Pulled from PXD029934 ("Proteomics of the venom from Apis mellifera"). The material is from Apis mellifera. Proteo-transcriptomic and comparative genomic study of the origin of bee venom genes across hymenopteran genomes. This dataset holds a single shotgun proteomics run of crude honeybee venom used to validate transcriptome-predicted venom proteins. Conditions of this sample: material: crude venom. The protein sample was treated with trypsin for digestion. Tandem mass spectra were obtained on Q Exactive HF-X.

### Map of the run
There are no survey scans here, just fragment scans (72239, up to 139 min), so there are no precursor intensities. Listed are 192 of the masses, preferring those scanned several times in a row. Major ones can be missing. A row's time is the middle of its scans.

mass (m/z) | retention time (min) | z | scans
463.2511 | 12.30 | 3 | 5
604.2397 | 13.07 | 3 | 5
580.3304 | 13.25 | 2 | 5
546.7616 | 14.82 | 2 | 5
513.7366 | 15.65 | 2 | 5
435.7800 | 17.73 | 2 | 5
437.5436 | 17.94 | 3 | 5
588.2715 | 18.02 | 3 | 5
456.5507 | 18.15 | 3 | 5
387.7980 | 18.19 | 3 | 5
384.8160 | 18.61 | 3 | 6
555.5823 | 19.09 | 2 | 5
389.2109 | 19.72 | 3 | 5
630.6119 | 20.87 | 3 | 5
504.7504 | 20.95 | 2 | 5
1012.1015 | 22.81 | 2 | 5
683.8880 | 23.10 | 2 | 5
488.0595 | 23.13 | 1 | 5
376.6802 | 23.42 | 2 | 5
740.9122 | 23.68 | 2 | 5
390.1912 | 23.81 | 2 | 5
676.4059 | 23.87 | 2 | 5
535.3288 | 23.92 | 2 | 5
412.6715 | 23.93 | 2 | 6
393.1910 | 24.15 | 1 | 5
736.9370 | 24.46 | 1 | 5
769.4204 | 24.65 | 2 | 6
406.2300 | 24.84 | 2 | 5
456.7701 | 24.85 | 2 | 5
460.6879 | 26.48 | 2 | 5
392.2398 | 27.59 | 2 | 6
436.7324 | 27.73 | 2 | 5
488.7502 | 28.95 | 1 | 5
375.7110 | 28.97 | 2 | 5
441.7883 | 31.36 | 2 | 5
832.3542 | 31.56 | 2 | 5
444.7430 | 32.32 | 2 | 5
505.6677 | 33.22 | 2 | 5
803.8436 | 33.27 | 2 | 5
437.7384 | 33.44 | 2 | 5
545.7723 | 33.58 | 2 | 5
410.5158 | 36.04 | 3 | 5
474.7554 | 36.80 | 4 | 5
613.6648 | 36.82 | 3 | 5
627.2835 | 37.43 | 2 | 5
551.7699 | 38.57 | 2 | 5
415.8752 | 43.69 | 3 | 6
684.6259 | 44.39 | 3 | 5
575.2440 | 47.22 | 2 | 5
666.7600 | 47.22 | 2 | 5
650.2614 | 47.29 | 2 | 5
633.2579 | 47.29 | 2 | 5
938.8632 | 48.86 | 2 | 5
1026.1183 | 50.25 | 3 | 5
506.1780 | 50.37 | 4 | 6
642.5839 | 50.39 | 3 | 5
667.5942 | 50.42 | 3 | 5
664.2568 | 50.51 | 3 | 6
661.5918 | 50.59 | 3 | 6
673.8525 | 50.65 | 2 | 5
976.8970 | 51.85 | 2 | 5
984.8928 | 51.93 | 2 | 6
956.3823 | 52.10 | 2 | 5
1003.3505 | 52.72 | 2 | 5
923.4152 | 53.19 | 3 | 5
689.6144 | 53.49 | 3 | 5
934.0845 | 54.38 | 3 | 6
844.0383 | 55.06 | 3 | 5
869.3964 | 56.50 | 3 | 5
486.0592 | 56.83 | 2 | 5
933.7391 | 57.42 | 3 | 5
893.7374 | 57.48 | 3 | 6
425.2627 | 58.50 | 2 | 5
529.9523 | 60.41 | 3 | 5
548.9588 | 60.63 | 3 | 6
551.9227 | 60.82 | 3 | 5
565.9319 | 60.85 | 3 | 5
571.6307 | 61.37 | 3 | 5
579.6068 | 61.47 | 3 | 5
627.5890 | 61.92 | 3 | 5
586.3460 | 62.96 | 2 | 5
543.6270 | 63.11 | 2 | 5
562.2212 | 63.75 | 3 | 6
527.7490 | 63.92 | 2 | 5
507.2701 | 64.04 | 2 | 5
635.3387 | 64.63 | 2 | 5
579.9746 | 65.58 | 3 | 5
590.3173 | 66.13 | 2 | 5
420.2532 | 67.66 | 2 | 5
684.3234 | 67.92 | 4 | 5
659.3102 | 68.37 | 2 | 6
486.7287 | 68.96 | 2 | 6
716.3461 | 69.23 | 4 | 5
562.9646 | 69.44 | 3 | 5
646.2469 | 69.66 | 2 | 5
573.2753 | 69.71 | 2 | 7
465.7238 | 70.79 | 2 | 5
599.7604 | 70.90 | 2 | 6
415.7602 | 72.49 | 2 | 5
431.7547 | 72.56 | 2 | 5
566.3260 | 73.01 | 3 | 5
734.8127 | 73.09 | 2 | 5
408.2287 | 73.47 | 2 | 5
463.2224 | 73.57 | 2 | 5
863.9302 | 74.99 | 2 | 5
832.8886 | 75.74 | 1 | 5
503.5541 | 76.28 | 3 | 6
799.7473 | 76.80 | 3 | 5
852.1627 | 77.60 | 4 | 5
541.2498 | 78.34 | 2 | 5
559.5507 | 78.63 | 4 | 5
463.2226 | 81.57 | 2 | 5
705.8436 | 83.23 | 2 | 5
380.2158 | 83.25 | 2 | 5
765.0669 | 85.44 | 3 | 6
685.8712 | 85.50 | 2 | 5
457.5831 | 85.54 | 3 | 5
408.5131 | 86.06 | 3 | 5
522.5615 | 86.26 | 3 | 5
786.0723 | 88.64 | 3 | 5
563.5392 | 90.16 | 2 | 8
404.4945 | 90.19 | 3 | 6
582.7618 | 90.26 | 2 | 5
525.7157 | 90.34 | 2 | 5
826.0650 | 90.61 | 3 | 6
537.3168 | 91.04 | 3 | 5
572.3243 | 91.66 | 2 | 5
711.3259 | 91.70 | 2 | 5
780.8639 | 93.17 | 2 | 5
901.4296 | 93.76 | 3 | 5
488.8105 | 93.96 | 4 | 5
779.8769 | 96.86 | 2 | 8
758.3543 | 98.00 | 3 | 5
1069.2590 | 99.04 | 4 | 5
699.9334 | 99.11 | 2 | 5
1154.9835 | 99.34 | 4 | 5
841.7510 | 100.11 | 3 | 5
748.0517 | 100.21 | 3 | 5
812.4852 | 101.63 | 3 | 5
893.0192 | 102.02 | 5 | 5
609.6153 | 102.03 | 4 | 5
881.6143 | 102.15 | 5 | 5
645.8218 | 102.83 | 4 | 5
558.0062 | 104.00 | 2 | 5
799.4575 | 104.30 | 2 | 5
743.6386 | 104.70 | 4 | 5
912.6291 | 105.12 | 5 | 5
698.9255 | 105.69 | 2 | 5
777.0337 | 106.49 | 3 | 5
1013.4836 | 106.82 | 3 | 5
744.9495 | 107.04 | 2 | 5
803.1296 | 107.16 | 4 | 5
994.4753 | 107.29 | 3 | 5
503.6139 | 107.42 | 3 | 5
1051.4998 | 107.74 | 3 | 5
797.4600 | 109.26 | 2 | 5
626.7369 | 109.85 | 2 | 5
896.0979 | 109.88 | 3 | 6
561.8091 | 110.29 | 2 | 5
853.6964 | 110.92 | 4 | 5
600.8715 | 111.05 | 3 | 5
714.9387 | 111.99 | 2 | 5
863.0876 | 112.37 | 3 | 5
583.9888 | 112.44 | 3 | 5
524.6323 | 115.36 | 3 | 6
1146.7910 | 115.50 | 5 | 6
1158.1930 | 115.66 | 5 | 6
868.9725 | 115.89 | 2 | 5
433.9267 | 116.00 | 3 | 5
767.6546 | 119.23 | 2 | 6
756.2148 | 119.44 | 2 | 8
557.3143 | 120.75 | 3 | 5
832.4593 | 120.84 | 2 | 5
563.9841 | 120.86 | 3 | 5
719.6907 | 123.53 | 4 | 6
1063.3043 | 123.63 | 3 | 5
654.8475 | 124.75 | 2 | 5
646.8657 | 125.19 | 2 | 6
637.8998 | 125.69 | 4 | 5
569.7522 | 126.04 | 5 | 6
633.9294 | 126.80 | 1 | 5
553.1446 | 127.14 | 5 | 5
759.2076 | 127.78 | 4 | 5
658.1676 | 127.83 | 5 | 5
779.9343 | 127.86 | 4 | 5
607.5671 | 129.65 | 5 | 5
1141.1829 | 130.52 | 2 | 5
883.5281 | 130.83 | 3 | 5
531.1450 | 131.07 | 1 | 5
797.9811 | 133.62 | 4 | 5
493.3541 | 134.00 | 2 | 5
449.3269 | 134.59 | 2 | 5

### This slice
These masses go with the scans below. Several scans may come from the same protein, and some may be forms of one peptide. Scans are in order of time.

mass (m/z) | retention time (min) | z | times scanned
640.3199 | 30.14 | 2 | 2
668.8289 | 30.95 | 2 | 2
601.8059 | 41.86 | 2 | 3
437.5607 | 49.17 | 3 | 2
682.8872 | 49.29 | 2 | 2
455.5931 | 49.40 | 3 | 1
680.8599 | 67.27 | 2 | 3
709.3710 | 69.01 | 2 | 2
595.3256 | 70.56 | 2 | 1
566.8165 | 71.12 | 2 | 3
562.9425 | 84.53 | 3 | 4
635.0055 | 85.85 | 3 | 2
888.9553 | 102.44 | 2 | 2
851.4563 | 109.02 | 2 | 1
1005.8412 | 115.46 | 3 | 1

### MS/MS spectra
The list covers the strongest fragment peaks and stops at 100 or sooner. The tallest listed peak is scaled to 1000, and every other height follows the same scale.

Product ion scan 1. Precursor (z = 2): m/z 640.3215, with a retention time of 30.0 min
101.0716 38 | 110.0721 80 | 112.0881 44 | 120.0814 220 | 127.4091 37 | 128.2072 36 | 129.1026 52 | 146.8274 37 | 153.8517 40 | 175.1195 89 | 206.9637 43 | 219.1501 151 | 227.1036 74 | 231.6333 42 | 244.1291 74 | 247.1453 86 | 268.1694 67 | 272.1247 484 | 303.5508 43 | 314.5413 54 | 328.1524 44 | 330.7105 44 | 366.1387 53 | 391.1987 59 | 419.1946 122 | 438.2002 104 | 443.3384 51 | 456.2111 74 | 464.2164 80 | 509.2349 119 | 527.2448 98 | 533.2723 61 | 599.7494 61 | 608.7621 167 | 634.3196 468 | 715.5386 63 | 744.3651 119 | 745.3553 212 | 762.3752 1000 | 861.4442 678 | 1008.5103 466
Rank 1: GDVFVQTEQTR
Confidence: almost certain, 99%
Peak assignments: 175.1195 = y1+ | 533.2723 = y4+ | 634.3196 = y5+ | 762.3752 = y6+ | 861.4442 = y7+ | 1008.5103 = y8+ | 272.1247 = b3+ | 419.1946 = b4+ | 744.3651 = y6-H2O+ | 745.3553 = y6-NH3+ | 244.1291 = a3+ | 391.1987 = a4+ | 219.1501 = int(VF-CO) | 247.1453 = int(VF) | 101.0716 = immonium Q | 112.0881 = immonium R-NH3 | 120.0814 = immonium F

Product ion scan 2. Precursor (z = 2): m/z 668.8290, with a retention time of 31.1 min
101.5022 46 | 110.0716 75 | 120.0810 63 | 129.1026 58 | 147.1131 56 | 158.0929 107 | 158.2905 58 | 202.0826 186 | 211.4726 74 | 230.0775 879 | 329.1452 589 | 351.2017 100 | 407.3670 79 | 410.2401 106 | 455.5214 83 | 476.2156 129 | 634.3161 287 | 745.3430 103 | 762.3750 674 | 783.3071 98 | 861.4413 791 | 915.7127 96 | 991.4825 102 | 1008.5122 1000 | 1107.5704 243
Against scan 1, this peptide measures about 57.01 Da heavier. The peaks in common include scan 1's y5+, y6+, y7+ and y8+. Shifted by that mass: that scan's b3+ to 329.1452, b4+ to 476.2156.
Rank 1: [Carbamidomethyl]-GDVFVQTEQTR
Confidence: more likely than not, 70%
Runners-up: GD[Carbamidomethyl]VFVQTEQTR (less likely, 5%)
Peak assignments (first sequence): 634.3161 = y5+ | 762.3750 = y6+ | 861.4413 = y7+ | 1008.5122 = y8+ | 1107.5704 = y9+ | 230.0775 = b2+ | 329.1452 = b3+ | 476.2156 = b4+ | 158.0929 = y1-NH3+ | 745.3430 = y6-NH3+ | 991.4825 = y8-NH3+ | 202.0826 = a2+ | 120.0810 = immonium F

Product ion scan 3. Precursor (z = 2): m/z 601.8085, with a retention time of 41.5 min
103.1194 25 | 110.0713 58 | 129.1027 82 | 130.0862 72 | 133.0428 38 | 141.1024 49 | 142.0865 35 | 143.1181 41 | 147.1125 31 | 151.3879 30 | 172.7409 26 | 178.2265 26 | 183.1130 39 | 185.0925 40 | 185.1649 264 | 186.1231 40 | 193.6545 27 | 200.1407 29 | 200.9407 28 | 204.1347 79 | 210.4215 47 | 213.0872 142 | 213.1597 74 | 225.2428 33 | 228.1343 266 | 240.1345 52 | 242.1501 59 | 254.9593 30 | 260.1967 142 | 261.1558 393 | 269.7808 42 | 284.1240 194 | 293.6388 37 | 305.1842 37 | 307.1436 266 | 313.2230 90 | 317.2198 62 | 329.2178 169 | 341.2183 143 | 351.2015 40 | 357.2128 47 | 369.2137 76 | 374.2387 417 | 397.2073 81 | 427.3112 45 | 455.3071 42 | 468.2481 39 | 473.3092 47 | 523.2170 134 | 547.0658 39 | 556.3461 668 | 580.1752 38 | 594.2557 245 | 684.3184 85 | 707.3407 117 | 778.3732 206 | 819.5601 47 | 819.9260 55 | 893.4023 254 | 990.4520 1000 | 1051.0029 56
Rank 1: VLPDALATDC[Carbamidomethyl]K
Confidence: almost certain, 99%
Peak assignments: 147.1125 = y1+ | 307.1436 = y2+ | 523.2170 = y4+ | 594.2557 = y5+ | 707.3407 = y6+ | 778.3732 = y7+ | 893.4023 = y8+ | 990.4520 = y9+ | 213.1597 = b2+ | 129.1027 = y1-H2O+ | 130.0862 = y1-NH3+ | 185.1649 = a2+ | 284.1240 = int(PDA) | 357.2128 = int(ALAT) | 397.2073 = int(LPDA) | 468.2481 = int(PDALA) | 133.0428 = immonium C(cam)

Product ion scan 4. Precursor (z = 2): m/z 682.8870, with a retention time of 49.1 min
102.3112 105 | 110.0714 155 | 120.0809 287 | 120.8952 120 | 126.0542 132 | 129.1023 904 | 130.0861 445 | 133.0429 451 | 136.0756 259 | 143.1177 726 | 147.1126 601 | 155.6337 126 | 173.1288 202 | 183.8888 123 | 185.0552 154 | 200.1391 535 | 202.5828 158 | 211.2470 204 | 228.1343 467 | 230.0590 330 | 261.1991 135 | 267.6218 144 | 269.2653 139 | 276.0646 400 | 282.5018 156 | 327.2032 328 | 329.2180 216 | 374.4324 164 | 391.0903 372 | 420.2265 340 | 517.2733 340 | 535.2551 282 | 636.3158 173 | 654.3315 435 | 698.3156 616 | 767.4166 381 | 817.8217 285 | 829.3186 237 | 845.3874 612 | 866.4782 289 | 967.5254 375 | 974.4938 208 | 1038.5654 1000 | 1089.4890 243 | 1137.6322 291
Rank 1: NLVATVLHPTSGR
Confidence: almost certain, 99%
Peak assignments: 420.2265 = y4+ | 517.2733 = y5+ | 654.3315 = y6+ | 767.4166 = y7+ | 866.4782 = y8+ | 967.5254 = y9+ | 1038.5654 = y10+ | 1137.6322 = y11+ | 228.1343 = b2+ | 327.2032 = b3+ | 636.3158 = y6-H2O+ | 200.1391 = a2+ | 110.0714 = immonium H

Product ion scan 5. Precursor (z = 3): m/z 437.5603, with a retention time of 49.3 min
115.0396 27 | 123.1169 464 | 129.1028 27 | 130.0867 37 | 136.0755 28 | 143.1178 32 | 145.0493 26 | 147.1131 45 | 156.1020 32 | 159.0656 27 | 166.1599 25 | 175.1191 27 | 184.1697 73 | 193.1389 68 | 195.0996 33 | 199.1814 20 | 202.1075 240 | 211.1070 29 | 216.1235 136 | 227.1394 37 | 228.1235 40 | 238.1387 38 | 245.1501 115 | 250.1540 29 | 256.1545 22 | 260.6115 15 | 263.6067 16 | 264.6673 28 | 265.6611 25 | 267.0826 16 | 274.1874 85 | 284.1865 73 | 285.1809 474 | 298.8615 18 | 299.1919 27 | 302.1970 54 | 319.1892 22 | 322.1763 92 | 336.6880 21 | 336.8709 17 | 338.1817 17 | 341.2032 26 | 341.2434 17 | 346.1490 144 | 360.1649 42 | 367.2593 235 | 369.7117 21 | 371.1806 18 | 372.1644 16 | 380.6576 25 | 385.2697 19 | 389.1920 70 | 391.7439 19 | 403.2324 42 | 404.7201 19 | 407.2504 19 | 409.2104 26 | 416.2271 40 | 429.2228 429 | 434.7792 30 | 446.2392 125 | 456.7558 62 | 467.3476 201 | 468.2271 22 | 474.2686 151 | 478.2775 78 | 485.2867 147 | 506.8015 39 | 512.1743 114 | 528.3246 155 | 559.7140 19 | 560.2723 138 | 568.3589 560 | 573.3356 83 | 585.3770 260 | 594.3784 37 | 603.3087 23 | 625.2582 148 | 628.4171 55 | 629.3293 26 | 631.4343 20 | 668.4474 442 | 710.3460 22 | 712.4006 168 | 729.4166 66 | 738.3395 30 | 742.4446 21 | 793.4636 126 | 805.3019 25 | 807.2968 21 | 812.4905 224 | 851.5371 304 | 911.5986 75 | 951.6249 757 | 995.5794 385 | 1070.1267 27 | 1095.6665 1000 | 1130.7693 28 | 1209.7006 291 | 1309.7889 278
Rank 1: DSH[Carbamidomethyl]DLLVAEVR
Confidence: less likely, 20%
Runners-up: DSHD[Carbamidomethyl]LLVAEVR (less likely, 10%); D[Carbamidomethyl]SHDLLVAEVR (less likely, 5%)
Peak assignments (first sequence): 175.1191 = y1+ | 274.1874 = y2+ | 403.2324 = y3+ | 474.2686 = y4+ | 573.3356 = y5+ | 512.1743 = b4+ | 625.2582 = b5+ | 738.3395 = b6+ | 391.7439 = y7-NH3++ | 710.3460 = a6+

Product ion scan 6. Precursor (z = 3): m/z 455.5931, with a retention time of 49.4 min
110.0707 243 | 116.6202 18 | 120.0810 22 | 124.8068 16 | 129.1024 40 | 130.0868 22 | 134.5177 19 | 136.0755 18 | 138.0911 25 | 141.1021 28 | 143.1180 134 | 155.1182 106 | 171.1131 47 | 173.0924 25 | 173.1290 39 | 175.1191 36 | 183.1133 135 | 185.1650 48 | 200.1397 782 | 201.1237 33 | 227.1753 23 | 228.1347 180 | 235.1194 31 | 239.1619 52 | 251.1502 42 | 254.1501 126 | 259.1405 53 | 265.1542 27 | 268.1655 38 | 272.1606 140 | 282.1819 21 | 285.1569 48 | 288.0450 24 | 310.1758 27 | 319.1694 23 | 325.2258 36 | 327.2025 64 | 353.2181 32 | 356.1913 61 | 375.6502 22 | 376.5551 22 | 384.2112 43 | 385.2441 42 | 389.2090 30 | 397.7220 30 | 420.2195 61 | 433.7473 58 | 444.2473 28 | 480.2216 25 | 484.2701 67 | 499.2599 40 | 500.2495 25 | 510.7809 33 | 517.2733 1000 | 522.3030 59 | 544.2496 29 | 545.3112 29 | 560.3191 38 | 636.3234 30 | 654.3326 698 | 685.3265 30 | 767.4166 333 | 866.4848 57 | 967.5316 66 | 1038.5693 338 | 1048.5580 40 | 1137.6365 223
The same neutral mass as scan 4, in a different charge state and at about the same time. Shared peaks include that scan's y4+, y5+, y6+, y7+, y8+, y9+, y10+ and y11+.
Rank 1: NLVATVLHPTSGR
Confidence: almost certain, 99%
Peak assignments: 175.1191 = y1+ | 319.1694 = y3+ | 420.2195 = y4+ | 517.2733 = y5+ | 259.1405 = y5++ | 654.3326 = y6+ | 767.4166 = y7+ | 384.2112 = y7++ | 866.4848 = y8+ | 433.7473 = y8++ | 967.5316 = y9+ | 484.2701 = y9++ | 1038.5693 = y10+ | 1137.6365 = y11+ | 228.1347 = b2+ | 327.2025 = b3+ | 499.2599 = y5-H2O+ | 500.2495 = y5-NH3+ | 636.3234 = y6-H2O+ | 510.7809 = y10-H2O++ | 560.3191 = y11-H2O++ | 310.1758 = b3-NH3+ | 200.1397 = a2+ | 143.1180 = int(VA-CO) | 171.1131 = int(VA) | 173.0924 = int(AT) | 173.1290 = int(TV-CO) | 183.1133 = int(TV-H2O) | 201.1237 = int(TV) | 235.1194 = int(HP) | 251.1502 = int(LH) | 254.1501 = int(VAT-H2O) | 272.1606 = int(VAT) | 385.2441 = int(LVAT) | 110.0707 = immonium H

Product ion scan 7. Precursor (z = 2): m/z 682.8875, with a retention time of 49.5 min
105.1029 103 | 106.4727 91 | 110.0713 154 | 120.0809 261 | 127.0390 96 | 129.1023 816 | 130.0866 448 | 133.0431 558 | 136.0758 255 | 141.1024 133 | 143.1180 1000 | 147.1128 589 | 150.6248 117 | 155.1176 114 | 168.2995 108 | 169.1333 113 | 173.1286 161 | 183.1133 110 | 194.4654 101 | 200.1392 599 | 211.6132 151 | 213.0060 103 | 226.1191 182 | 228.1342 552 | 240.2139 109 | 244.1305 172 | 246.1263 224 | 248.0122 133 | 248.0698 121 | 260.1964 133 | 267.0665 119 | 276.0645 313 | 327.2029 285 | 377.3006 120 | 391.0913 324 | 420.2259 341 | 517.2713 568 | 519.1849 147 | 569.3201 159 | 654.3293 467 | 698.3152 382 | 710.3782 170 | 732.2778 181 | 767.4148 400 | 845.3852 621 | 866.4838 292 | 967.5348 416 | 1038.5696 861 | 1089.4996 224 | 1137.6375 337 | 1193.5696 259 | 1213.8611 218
The same precursor as scan 4 and at about the same time. Shared peaks include that scan's b3+, y5+, y6+, y7+, y8+, y9+, y10+ and y11+.
Rank 1: NLVATVLHPTSGR
Confidence: almost certain, 99%
Peak assignments: 517.2713 = y5+ | 654.3293 = y6+ | 767.4148 = y7+ | 866.4838 = y8+ | 967.5348 = y9+ | 1038.5696 = y10+ | 1137.6375 = y11+ | 569.3201 = y11++ | 228.1342 = b2+ | 327.2029 = b3+ | 200.1392 = a2+ | 110.0713 = immonium H

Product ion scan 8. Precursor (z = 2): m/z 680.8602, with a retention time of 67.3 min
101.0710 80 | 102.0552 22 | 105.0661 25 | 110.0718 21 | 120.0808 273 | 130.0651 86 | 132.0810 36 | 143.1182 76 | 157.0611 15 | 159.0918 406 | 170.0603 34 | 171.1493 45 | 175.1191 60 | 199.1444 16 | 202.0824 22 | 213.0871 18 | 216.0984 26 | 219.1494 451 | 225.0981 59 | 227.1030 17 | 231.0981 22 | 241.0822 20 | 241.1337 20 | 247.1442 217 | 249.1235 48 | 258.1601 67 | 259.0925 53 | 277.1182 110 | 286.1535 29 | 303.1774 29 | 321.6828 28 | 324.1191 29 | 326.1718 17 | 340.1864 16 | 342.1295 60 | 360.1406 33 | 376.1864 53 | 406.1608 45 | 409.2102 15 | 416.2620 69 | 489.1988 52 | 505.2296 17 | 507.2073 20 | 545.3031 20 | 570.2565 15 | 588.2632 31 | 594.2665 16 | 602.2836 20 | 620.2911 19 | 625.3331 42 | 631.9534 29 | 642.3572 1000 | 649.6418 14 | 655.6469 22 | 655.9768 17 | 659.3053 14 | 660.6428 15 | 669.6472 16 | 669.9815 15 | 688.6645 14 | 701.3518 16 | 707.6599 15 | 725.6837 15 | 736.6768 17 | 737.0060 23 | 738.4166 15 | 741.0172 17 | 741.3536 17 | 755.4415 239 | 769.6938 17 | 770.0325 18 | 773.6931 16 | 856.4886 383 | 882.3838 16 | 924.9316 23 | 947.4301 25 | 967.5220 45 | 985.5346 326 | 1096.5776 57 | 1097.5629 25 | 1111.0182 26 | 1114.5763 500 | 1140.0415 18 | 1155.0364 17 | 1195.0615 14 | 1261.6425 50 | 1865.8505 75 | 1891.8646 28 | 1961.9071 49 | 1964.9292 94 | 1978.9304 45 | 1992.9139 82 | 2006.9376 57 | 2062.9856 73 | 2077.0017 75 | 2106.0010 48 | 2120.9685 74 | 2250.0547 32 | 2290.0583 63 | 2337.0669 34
Rank 1: VFEETLPEIQR
Confidence: almost certain, 99%
Peak assignments: 175.1191 = y1+ | 303.1774 = y2+ | 416.2620 = y3+ | 545.3031 = y4+ | 642.3572 = y5+ | 321.6828 = y5++ | 755.4415 = y6+ | 856.4886 = y7+ | 985.5346 = y8+ | 1114.5763 = y9+ | 1261.6425 = y10+ | 247.1442 = b2+ | 376.1864 = b3+ | 505.2296 = b4+ | 286.1535 = y2-NH3+ | 625.3331 = y5-NH3+ | 738.4166 = y6-NH3+ | 967.5220 = y8-H2O+ | 588.2632 = b5-H2O+ | 701.3518 = b6-H2O+ | 219.1494 = a2+ | 213.0871 = int(ET-H2O) | 227.1030 = int(PE) | 231.0981 = int(ET) | 241.0822 = int(EE-H2O) | 249.1235 = int(FE-CO) | 259.0925 = int(EE) | 277.1182 = int(FE) | 340.1864 = int(LPE) | 342.1295 = int(EET-H2O) | 360.1406 = int(EET) | 406.1608 = int(FEE) | 507.2073 = int(FEET) | 101.0710 = immonium Q | 102.0552 = immonium E | 120.0808 = immonium F

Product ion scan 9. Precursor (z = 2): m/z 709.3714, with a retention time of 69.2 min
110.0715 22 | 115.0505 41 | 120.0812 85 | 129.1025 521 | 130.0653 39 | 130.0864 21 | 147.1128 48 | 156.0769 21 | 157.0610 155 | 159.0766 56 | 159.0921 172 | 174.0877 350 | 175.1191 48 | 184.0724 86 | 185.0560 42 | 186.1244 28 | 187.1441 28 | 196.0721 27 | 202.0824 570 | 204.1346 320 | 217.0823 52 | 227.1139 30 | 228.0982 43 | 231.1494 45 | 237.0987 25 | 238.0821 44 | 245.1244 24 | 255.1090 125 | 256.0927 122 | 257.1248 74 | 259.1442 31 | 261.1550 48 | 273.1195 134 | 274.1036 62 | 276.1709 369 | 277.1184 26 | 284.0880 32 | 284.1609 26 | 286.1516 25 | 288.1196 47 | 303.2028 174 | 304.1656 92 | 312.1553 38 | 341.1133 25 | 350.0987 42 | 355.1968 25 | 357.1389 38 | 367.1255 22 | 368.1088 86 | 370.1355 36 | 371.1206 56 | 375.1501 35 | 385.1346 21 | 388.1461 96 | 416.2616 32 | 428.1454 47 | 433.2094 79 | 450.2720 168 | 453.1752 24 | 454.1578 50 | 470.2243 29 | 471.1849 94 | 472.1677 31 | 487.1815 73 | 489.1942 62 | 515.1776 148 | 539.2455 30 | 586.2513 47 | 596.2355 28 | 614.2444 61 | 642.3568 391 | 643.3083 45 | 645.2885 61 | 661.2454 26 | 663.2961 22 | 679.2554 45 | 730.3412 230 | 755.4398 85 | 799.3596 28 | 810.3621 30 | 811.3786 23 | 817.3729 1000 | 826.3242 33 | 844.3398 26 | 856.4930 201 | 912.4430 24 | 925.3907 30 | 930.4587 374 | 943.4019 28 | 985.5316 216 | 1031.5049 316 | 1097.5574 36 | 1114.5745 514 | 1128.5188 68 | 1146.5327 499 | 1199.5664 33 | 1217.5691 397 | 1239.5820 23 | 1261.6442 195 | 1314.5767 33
Compared with scan 8, the neutral mass is about 57.02 Da heavier. Recurring here: that scan's y1+, y3+, y5+, y6+, y7+, y8+, y9+ and y10+. Moved by the same mass: that scan's b2+ to 304.1656, b3+ to 433.2094.
Rank 1: [Carbamidomethyl]-VFEETLPEIQR
Confidence: highly likely, 85%
Peak assignments: 175.1191 = y1+ | 416.2616 = y3+ | 642.3568 = y5+ | 755.4398 = y6+ | 856.4930 = y7+ | 985.5316 = y8+ | 1114.5745 = y9+ | 1261.6442 = y10+ | 304.1656 = b2+ | 433.2094 = b3+ | 663.2961 = b5+ | 286.1516 = b2-H2O+ | 645.2885 = b5-H2O+ | 1097.5574 = b9-H2O+ | 129.1025 = a1+ | 276.1709 = a2+ | 120.0812 = immonium F

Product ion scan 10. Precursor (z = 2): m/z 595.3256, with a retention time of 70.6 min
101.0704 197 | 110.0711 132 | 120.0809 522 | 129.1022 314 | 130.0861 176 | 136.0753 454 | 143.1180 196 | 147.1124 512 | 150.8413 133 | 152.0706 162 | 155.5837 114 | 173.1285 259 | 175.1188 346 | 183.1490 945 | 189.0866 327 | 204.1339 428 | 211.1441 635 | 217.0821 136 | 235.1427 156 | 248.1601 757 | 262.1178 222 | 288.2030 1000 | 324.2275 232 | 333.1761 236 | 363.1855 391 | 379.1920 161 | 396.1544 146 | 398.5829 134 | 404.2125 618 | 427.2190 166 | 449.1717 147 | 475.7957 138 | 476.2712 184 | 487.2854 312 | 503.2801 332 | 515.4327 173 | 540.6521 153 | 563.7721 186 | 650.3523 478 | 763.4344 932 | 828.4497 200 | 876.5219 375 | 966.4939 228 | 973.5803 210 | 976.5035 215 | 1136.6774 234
Rank 1: TDPILFVAE[Carbamidomethyl]K
Confidence: more likely than not, 75%
Peak assignments: 147.1124 = y1+ | 333.1761 = y2+ | 404.2125 = y3+ | 503.2801 = y4+ | 650.3523 = y5+ | 763.4344 = y6+ | 876.5219 = y7+ | 973.5803 = y8+ | 487.2854 = y8++ | 217.0821 = b2+ | 427.2190 = b4+ | 129.1022 = y1-H2O+ | 130.0861 = y1-NH3+ | 189.0866 = a2+ | 324.2275 = int(PIL) | 120.0809 = immonium F

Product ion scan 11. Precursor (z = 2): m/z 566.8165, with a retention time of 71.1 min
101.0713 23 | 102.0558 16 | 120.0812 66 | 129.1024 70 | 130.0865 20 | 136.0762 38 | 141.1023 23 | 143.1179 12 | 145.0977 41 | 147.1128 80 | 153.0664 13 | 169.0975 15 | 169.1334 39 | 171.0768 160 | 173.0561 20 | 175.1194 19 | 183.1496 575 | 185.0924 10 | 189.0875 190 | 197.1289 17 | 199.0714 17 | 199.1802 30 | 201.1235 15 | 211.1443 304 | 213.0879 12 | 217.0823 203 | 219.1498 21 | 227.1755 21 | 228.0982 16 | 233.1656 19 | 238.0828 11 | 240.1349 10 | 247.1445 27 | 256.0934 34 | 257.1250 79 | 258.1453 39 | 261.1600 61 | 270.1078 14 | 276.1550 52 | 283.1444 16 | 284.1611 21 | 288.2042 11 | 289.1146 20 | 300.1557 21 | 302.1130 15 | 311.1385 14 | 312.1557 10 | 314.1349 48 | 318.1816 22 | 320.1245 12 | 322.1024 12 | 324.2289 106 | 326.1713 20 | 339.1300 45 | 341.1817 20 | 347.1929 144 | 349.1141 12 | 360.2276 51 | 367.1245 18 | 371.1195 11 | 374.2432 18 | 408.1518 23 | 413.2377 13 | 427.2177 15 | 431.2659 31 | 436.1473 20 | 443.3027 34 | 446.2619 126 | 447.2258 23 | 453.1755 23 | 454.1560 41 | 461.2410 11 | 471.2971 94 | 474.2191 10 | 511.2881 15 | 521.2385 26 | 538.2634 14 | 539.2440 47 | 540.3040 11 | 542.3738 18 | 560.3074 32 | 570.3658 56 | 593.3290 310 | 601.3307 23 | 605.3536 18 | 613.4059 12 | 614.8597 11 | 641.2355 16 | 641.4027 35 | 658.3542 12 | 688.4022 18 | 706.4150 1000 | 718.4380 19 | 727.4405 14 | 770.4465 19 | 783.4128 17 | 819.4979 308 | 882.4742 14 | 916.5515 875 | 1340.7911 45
Rank 1: TDPILFVAEK
Confidence: almost certain, 99%
Peak assignments: 147.1128 = y1+ | 276.1550 = y2+ | 347.1929 = y3+ | 446.2619 = y4+ | 593.3290 = y5+ | 706.4150 = y6+ | 819.4979 = y7+ | 916.5515 = y8+ | 217.0823 = b2+ | 314.1349 = b3+ | 427.2177 = b4+ | 540.3040 = b5+ | 129.1024 = y1-H2O+ | 130.0865 = y1-NH3+ | 258.1453 = y2-H2O+ | 688.4022 = y6-H2O+ | 199.0714 = b2-H2O+ | 189.0875 = a2+ | 183.1496 = int(PI-CO) | 185.0924 = int(DP-CO) | 199.1802 = int(IL-CO) | 211.1443 = int(PI) | 213.0879 = int(DP) | 219.1498 = int(FV-CO) | 227.1755 = int(IL) | 233.1656 = int(LF-CO) | 247.1445 = int(FV) | 261.1600 = int(LF) | 300.1557 = int(VAE) | 318.1816 = int(FVA) | 324.2289 = int(PIL) | 326.1713 = int(DPI) | 360.2276 = int(LFV) | 374.2432 = int(ILF) | 431.2659 = int(LFVA) | 447.2258 = int(FVAE) | 471.2971 = int(PILF) | 570.3658 = int(PILFV) | 641.4027 = int(PILFVA) | 102.0558 = immonium E | 120.0812 = immonium F

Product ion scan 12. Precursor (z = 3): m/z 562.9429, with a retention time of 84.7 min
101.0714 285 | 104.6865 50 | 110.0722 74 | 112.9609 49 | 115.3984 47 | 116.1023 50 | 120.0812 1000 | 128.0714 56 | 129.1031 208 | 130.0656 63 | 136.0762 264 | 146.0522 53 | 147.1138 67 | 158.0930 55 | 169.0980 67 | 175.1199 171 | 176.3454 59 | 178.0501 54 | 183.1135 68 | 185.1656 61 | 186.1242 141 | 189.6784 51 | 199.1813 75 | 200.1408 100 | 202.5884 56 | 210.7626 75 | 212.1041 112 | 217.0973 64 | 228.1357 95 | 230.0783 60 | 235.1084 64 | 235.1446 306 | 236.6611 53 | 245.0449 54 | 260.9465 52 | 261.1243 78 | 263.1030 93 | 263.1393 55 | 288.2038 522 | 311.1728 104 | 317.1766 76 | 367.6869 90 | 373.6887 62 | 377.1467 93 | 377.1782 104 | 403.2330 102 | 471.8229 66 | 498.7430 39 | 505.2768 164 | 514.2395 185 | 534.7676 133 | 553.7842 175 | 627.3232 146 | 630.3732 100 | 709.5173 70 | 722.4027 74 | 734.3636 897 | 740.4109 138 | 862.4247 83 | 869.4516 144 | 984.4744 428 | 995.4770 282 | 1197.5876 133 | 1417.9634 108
Rank 1: FDNINVDEILHSDR
Confidence: almost certain, 99%
Peak assignments: 175.1199 = y1+ | 377.1782 = y3+ | 514.2395 = y4+ | 627.3232 = y5+ | 740.4109 = y6+ | 869.4516 = y7+ | 984.4744 = y8+ | 1197.5876 = y10+ | 263.1030 = b2+ | 377.1467 = b3+ | 158.0930 = y1-NH3+ | 722.4027 = y6-H2O+ | 235.1084 = a2+ | 110.0722 = immonium H | 120.0812 = immonium F

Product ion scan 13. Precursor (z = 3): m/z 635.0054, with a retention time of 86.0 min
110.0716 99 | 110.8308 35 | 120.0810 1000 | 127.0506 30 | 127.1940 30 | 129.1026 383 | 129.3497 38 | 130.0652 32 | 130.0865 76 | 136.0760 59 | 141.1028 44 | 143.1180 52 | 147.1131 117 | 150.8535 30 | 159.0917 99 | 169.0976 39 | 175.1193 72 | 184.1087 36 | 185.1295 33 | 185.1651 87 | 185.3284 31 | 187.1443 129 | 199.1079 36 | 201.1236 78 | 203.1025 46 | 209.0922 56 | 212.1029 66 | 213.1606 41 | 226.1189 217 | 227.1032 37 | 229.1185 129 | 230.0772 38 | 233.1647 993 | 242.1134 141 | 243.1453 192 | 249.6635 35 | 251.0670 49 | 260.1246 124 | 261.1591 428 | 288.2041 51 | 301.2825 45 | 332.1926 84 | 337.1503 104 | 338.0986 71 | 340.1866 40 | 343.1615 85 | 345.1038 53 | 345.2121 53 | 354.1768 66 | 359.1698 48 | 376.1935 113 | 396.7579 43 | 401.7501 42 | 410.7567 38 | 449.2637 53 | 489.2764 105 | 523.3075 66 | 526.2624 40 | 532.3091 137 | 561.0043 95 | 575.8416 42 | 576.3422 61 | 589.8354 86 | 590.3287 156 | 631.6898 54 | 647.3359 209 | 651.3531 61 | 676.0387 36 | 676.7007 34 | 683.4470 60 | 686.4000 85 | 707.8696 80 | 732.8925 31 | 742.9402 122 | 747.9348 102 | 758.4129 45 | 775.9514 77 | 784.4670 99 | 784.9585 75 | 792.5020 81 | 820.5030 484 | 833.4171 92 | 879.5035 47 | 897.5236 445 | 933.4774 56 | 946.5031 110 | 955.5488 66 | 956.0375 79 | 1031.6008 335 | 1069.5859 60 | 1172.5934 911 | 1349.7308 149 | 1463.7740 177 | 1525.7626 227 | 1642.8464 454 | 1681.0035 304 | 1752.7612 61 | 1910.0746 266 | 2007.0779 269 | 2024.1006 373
Rank 1: FLVENKPELWDSLANK
Confidence: almost certain, 99%
Peak assignments: 147.1131 = y1+ | 332.1926 = y3+ | 532.3091 = y5+ | 647.3359 = y6+ | 833.4171 = y7+ | 946.5031 = y8+ | 1172.5934 = y10+ | 707.8696 = y12++ | 261.1591 = b2+ | 1642.8464 = b14+ | 129.1026 = y1-H2O+ | 130.0865 = y1-NH3+ | 243.1453 = y2-H2O+ | 1525.7626 = y13-H2O+ | 233.1647 = a2+ | 185.1295 = int(LA) | 185.1651 = int(LV-CO) | 199.1079 = int(PE-CO) | 201.1236 = int(SL) | 209.0922 = int(PE-H2O) | 213.1606 = int(LV) | 227.1032 = int(PE) | 229.1185 = int(VE) | 340.1866 = int(PEL) | 343.1615 = int(VEN) | 526.2624 = int(PELW) | 120.0810 = immonium F | 159.0917 = immonium W

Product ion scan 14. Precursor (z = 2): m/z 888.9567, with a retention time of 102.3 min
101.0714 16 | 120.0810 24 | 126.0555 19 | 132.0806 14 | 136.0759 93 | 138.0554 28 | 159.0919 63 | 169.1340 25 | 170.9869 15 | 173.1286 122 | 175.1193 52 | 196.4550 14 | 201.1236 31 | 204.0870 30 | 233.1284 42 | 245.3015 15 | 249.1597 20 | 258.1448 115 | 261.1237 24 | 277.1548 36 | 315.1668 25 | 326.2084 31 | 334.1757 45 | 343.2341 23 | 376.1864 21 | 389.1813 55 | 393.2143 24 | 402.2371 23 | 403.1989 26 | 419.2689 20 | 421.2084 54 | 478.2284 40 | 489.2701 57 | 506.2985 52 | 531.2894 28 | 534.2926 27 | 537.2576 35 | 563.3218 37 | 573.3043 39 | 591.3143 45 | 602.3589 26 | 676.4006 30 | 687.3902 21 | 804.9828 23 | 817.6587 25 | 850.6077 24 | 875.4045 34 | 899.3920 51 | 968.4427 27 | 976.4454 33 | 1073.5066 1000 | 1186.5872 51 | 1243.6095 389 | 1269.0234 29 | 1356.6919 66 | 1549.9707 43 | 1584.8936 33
Rank 1: SGIYLGLPGC[Carbamidomethyl]VEQLDR
Confidence: almost certain, 99%
Peak assignments: 175.1193 = y1+ | 531.2894 = y4+ | 976.4454 = y8+ | 1073.5066 = y9+ | 537.2576 = y9++ | 1186.5872 = y10+ | 1243.6095 = y11+ | 1356.6919 = y12+ | 258.1448 = b3+ | 421.2084 = b4+ | 534.2926 = b5+ | 591.3143 = b6+ | 403.1989 = b4-H2O+ | 573.3043 = b6-H2O+ | 393.2143 = a4+ | 506.2985 = a5+ | 563.3218 = a6+ | 249.1597 = int(IY-CO) | 277.1548 = int(IY) | 334.1757 = int(GIY) | 101.0714 = immonium Q | 136.0759 = immonium Y

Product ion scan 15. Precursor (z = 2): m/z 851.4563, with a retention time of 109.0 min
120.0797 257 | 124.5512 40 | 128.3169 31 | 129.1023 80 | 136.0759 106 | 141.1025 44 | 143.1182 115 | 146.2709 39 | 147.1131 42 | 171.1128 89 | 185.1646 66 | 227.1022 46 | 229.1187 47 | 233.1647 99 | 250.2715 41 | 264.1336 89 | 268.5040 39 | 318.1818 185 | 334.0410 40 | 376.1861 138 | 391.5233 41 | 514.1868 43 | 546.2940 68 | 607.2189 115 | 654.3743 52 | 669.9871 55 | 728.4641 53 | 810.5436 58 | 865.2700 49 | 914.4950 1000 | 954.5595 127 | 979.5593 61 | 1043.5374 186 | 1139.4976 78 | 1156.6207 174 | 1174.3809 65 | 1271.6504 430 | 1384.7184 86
Rank 1: AVFIDLEPTVVDEVR
Confidence: highly likely, 90%
Peak assignments: 914.4950 = y8+ | 1043.5374 = y9+ | 1156.6207 = y10+ | 1271.6504 = y11+ | 171.1128 = b2+ | 318.1818 = b3+ | 546.2940 = b5+ | 143.1182 = a2+ | 227.1022 = int(EP) | 229.1187 = int(ID) | 376.1861 = int(FID) | 120.0797 = immonium F

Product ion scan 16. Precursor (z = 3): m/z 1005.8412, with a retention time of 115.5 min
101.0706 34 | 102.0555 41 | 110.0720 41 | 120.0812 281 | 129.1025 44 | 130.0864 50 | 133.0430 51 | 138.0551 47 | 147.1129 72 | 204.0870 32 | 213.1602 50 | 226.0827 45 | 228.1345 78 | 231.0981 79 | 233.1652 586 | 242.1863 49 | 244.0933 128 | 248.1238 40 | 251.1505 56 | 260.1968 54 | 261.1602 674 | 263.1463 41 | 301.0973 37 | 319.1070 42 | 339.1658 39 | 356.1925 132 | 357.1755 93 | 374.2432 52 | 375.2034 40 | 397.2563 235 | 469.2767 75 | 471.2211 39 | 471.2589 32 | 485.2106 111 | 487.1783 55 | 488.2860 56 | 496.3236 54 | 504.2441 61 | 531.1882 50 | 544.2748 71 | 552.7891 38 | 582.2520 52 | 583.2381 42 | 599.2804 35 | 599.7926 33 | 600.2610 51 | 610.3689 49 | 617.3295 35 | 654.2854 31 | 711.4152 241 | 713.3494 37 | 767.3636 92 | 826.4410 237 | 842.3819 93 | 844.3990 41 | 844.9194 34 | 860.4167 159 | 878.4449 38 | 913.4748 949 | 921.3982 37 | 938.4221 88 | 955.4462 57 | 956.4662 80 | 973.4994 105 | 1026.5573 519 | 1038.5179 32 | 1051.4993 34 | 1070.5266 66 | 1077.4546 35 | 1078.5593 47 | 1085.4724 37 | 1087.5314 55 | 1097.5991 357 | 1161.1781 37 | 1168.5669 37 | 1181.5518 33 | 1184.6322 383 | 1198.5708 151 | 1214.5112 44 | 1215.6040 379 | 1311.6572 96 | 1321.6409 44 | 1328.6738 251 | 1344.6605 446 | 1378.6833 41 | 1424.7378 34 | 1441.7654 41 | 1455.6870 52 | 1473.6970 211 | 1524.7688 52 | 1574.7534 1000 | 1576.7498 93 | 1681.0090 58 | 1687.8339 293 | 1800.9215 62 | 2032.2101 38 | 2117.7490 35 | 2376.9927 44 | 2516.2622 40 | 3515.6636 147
Rank 1: IFLNENEINQLITEC[Carbamidomethyl]SAISDTNVHLK
Confidence: almost certain, 99%
Peak assignments: 147.1129 = y1+ | 260.1968 = y2+ | 397.2563 = y3+ | 496.3236 = y4+ | 610.3689 = y5+ | 711.4152 = y6+ | 826.4410 = y7+ | 913.4748 = y8+ | 1026.5573 = y9+ | 1097.5991 = y10+ | 1184.6322 = y11+ | 1344.6605 = y12+ | 1473.6970 = y13+ | 1574.7534 = y14+ | 1687.8339 = y15+ | 1800.9215 = y16+ | 1078.5593 = y19++ | 1321.6409 = y23++ | 261.1602 = b2+ | 374.2432 = b3+ | 488.2860 = b4+ | 617.3295 = b5+ | 860.4167 = b7+ | 973.4994 = b8+ | 1087.5314 = b9+ | 1215.6040 = b10+ | 1328.6738 = b11+ | 1441.7654 = b12+ | 129.1025 = y1-H2O+ | 130.0864 = y1-NH3+ | 242.1863 = y2-H2O+ | 1455.6870 = y13-H2O+ | 471.2589 = b4-NH3+ | 956.4662 = b8-NH3+ | 1070.5266 = b9-NH3+ | 1198.5708 = b10-NH3+ | 1311.6572 = b11-NH3+ | 1424.7378 = b12-NH3+ | 233.1652 = a2+ | 226.0827 = int(NE-H2O) | 228.1345 = int(LN) | 231.0981 = int(TE) | 244.0933 = int(NE) | 251.1505 = int(HL) | 301.0973 = int(C[Carbamidomethyl]SA-H2O) | 319.1070 = int(C[Carbamidomethyl]SA) | 339.1658 = int(LNE-H2O) | 356.1925 = int(INQ) | 357.1755 = int(LNE) | 375.2034 = int(FLN) | 469.2767 = int(INQL) | 471.2211 = int(LNEN) | 487.1783 = int(NENE) | 504.2441 = int(FLNE) | 101.0706 = immonium Q | 102.0555 = immonium E | 110.0720 = immonium H | 120.0812 = immonium F | 133.0430 = immonium C(cam)

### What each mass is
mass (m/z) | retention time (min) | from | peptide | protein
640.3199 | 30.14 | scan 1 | GDVFVQTEQTR | Endoplasmic reticulum resident protein 29 (A0A7M7LSQ8)
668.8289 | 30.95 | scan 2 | [Carbamidomethyl]-GDVFVQTEQTR (uncertain) | Endoplasmic reticulum resident protein 29 (A0A7M7LSQ8), if the peptide is right
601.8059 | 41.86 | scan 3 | VLPDALATDC[Carbamidomethyl]K | Uncharacterized protein (Q3LBA5)
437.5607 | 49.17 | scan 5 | DSH[Carbamidomethyl]DLLVAEVR (only a guess) | Endoplasmic reticulum resident protein 29 (A0A7M7LSQ8), if the peptide is right
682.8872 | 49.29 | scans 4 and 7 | NLVATVLHPTSGR | Aldose 1-epimerase (A0A7M7SS48)
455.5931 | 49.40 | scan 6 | NLVATVLHPTSGR | Aldose 1-epimerase (A0A7M7SS48)
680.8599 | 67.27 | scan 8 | VFEETLPEIQR | Endoplasmic reticulum resident protein 29 (A0A7M7LSQ8)
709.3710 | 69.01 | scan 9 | [Carbamidomethyl]-VFEETLPEIQR | Endoplasmic reticulum resident protein 29 (A0A7M7LSQ8)
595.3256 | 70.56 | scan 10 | TDPILFVAE[Carbamidomethyl]K (uncertain) | Endoplasmic reticulum resident protein 29 (A0A7M7LSQ8), if the peptide is right
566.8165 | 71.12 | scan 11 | TDPILFVAEK | Endoplasmic reticulum resident protein 29 (A0A7M7LSQ8)
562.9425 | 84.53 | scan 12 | FDNINVDEILHSDR | Uncharacterized protein (Q3LBA5)
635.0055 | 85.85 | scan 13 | FLVENKPELWDSLANK | Uncharacterized protein (Q3LBA5)
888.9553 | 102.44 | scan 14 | SGIYLGLPGC[Carbamidomethyl]VEQLDR | Endoplasmic reticulum resident protein 29 (A0A7M7LSQ8)
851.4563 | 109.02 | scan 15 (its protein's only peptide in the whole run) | AVFIDLEPTVVDEVR | Tubulin alpha chain (A0A7M7GZE6) (rests on one peptide)
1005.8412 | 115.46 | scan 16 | IFLNENEINQLITEC[Carbamidomethyl]SAISDTNVHLK | OBP15 (A0A8U1BZE2)

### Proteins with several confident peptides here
- Scans 1, 8, 9, 11 and 14: 4 peptides of Endoplasmic reticulum resident protein 29 (724341, A0A7M7LSQ8). These scans cover residues 110-119, 136-151, 173-183 and 200-210 of its 243 residues. Scans 2, 5 and 10 may belong here too.
- Scans 3, 12 and 13: 3 peptides of Uncharacterized protein (Q3LBA5). These scans cover residues 29-42, 67-77 and 93-108 of its 130 residues.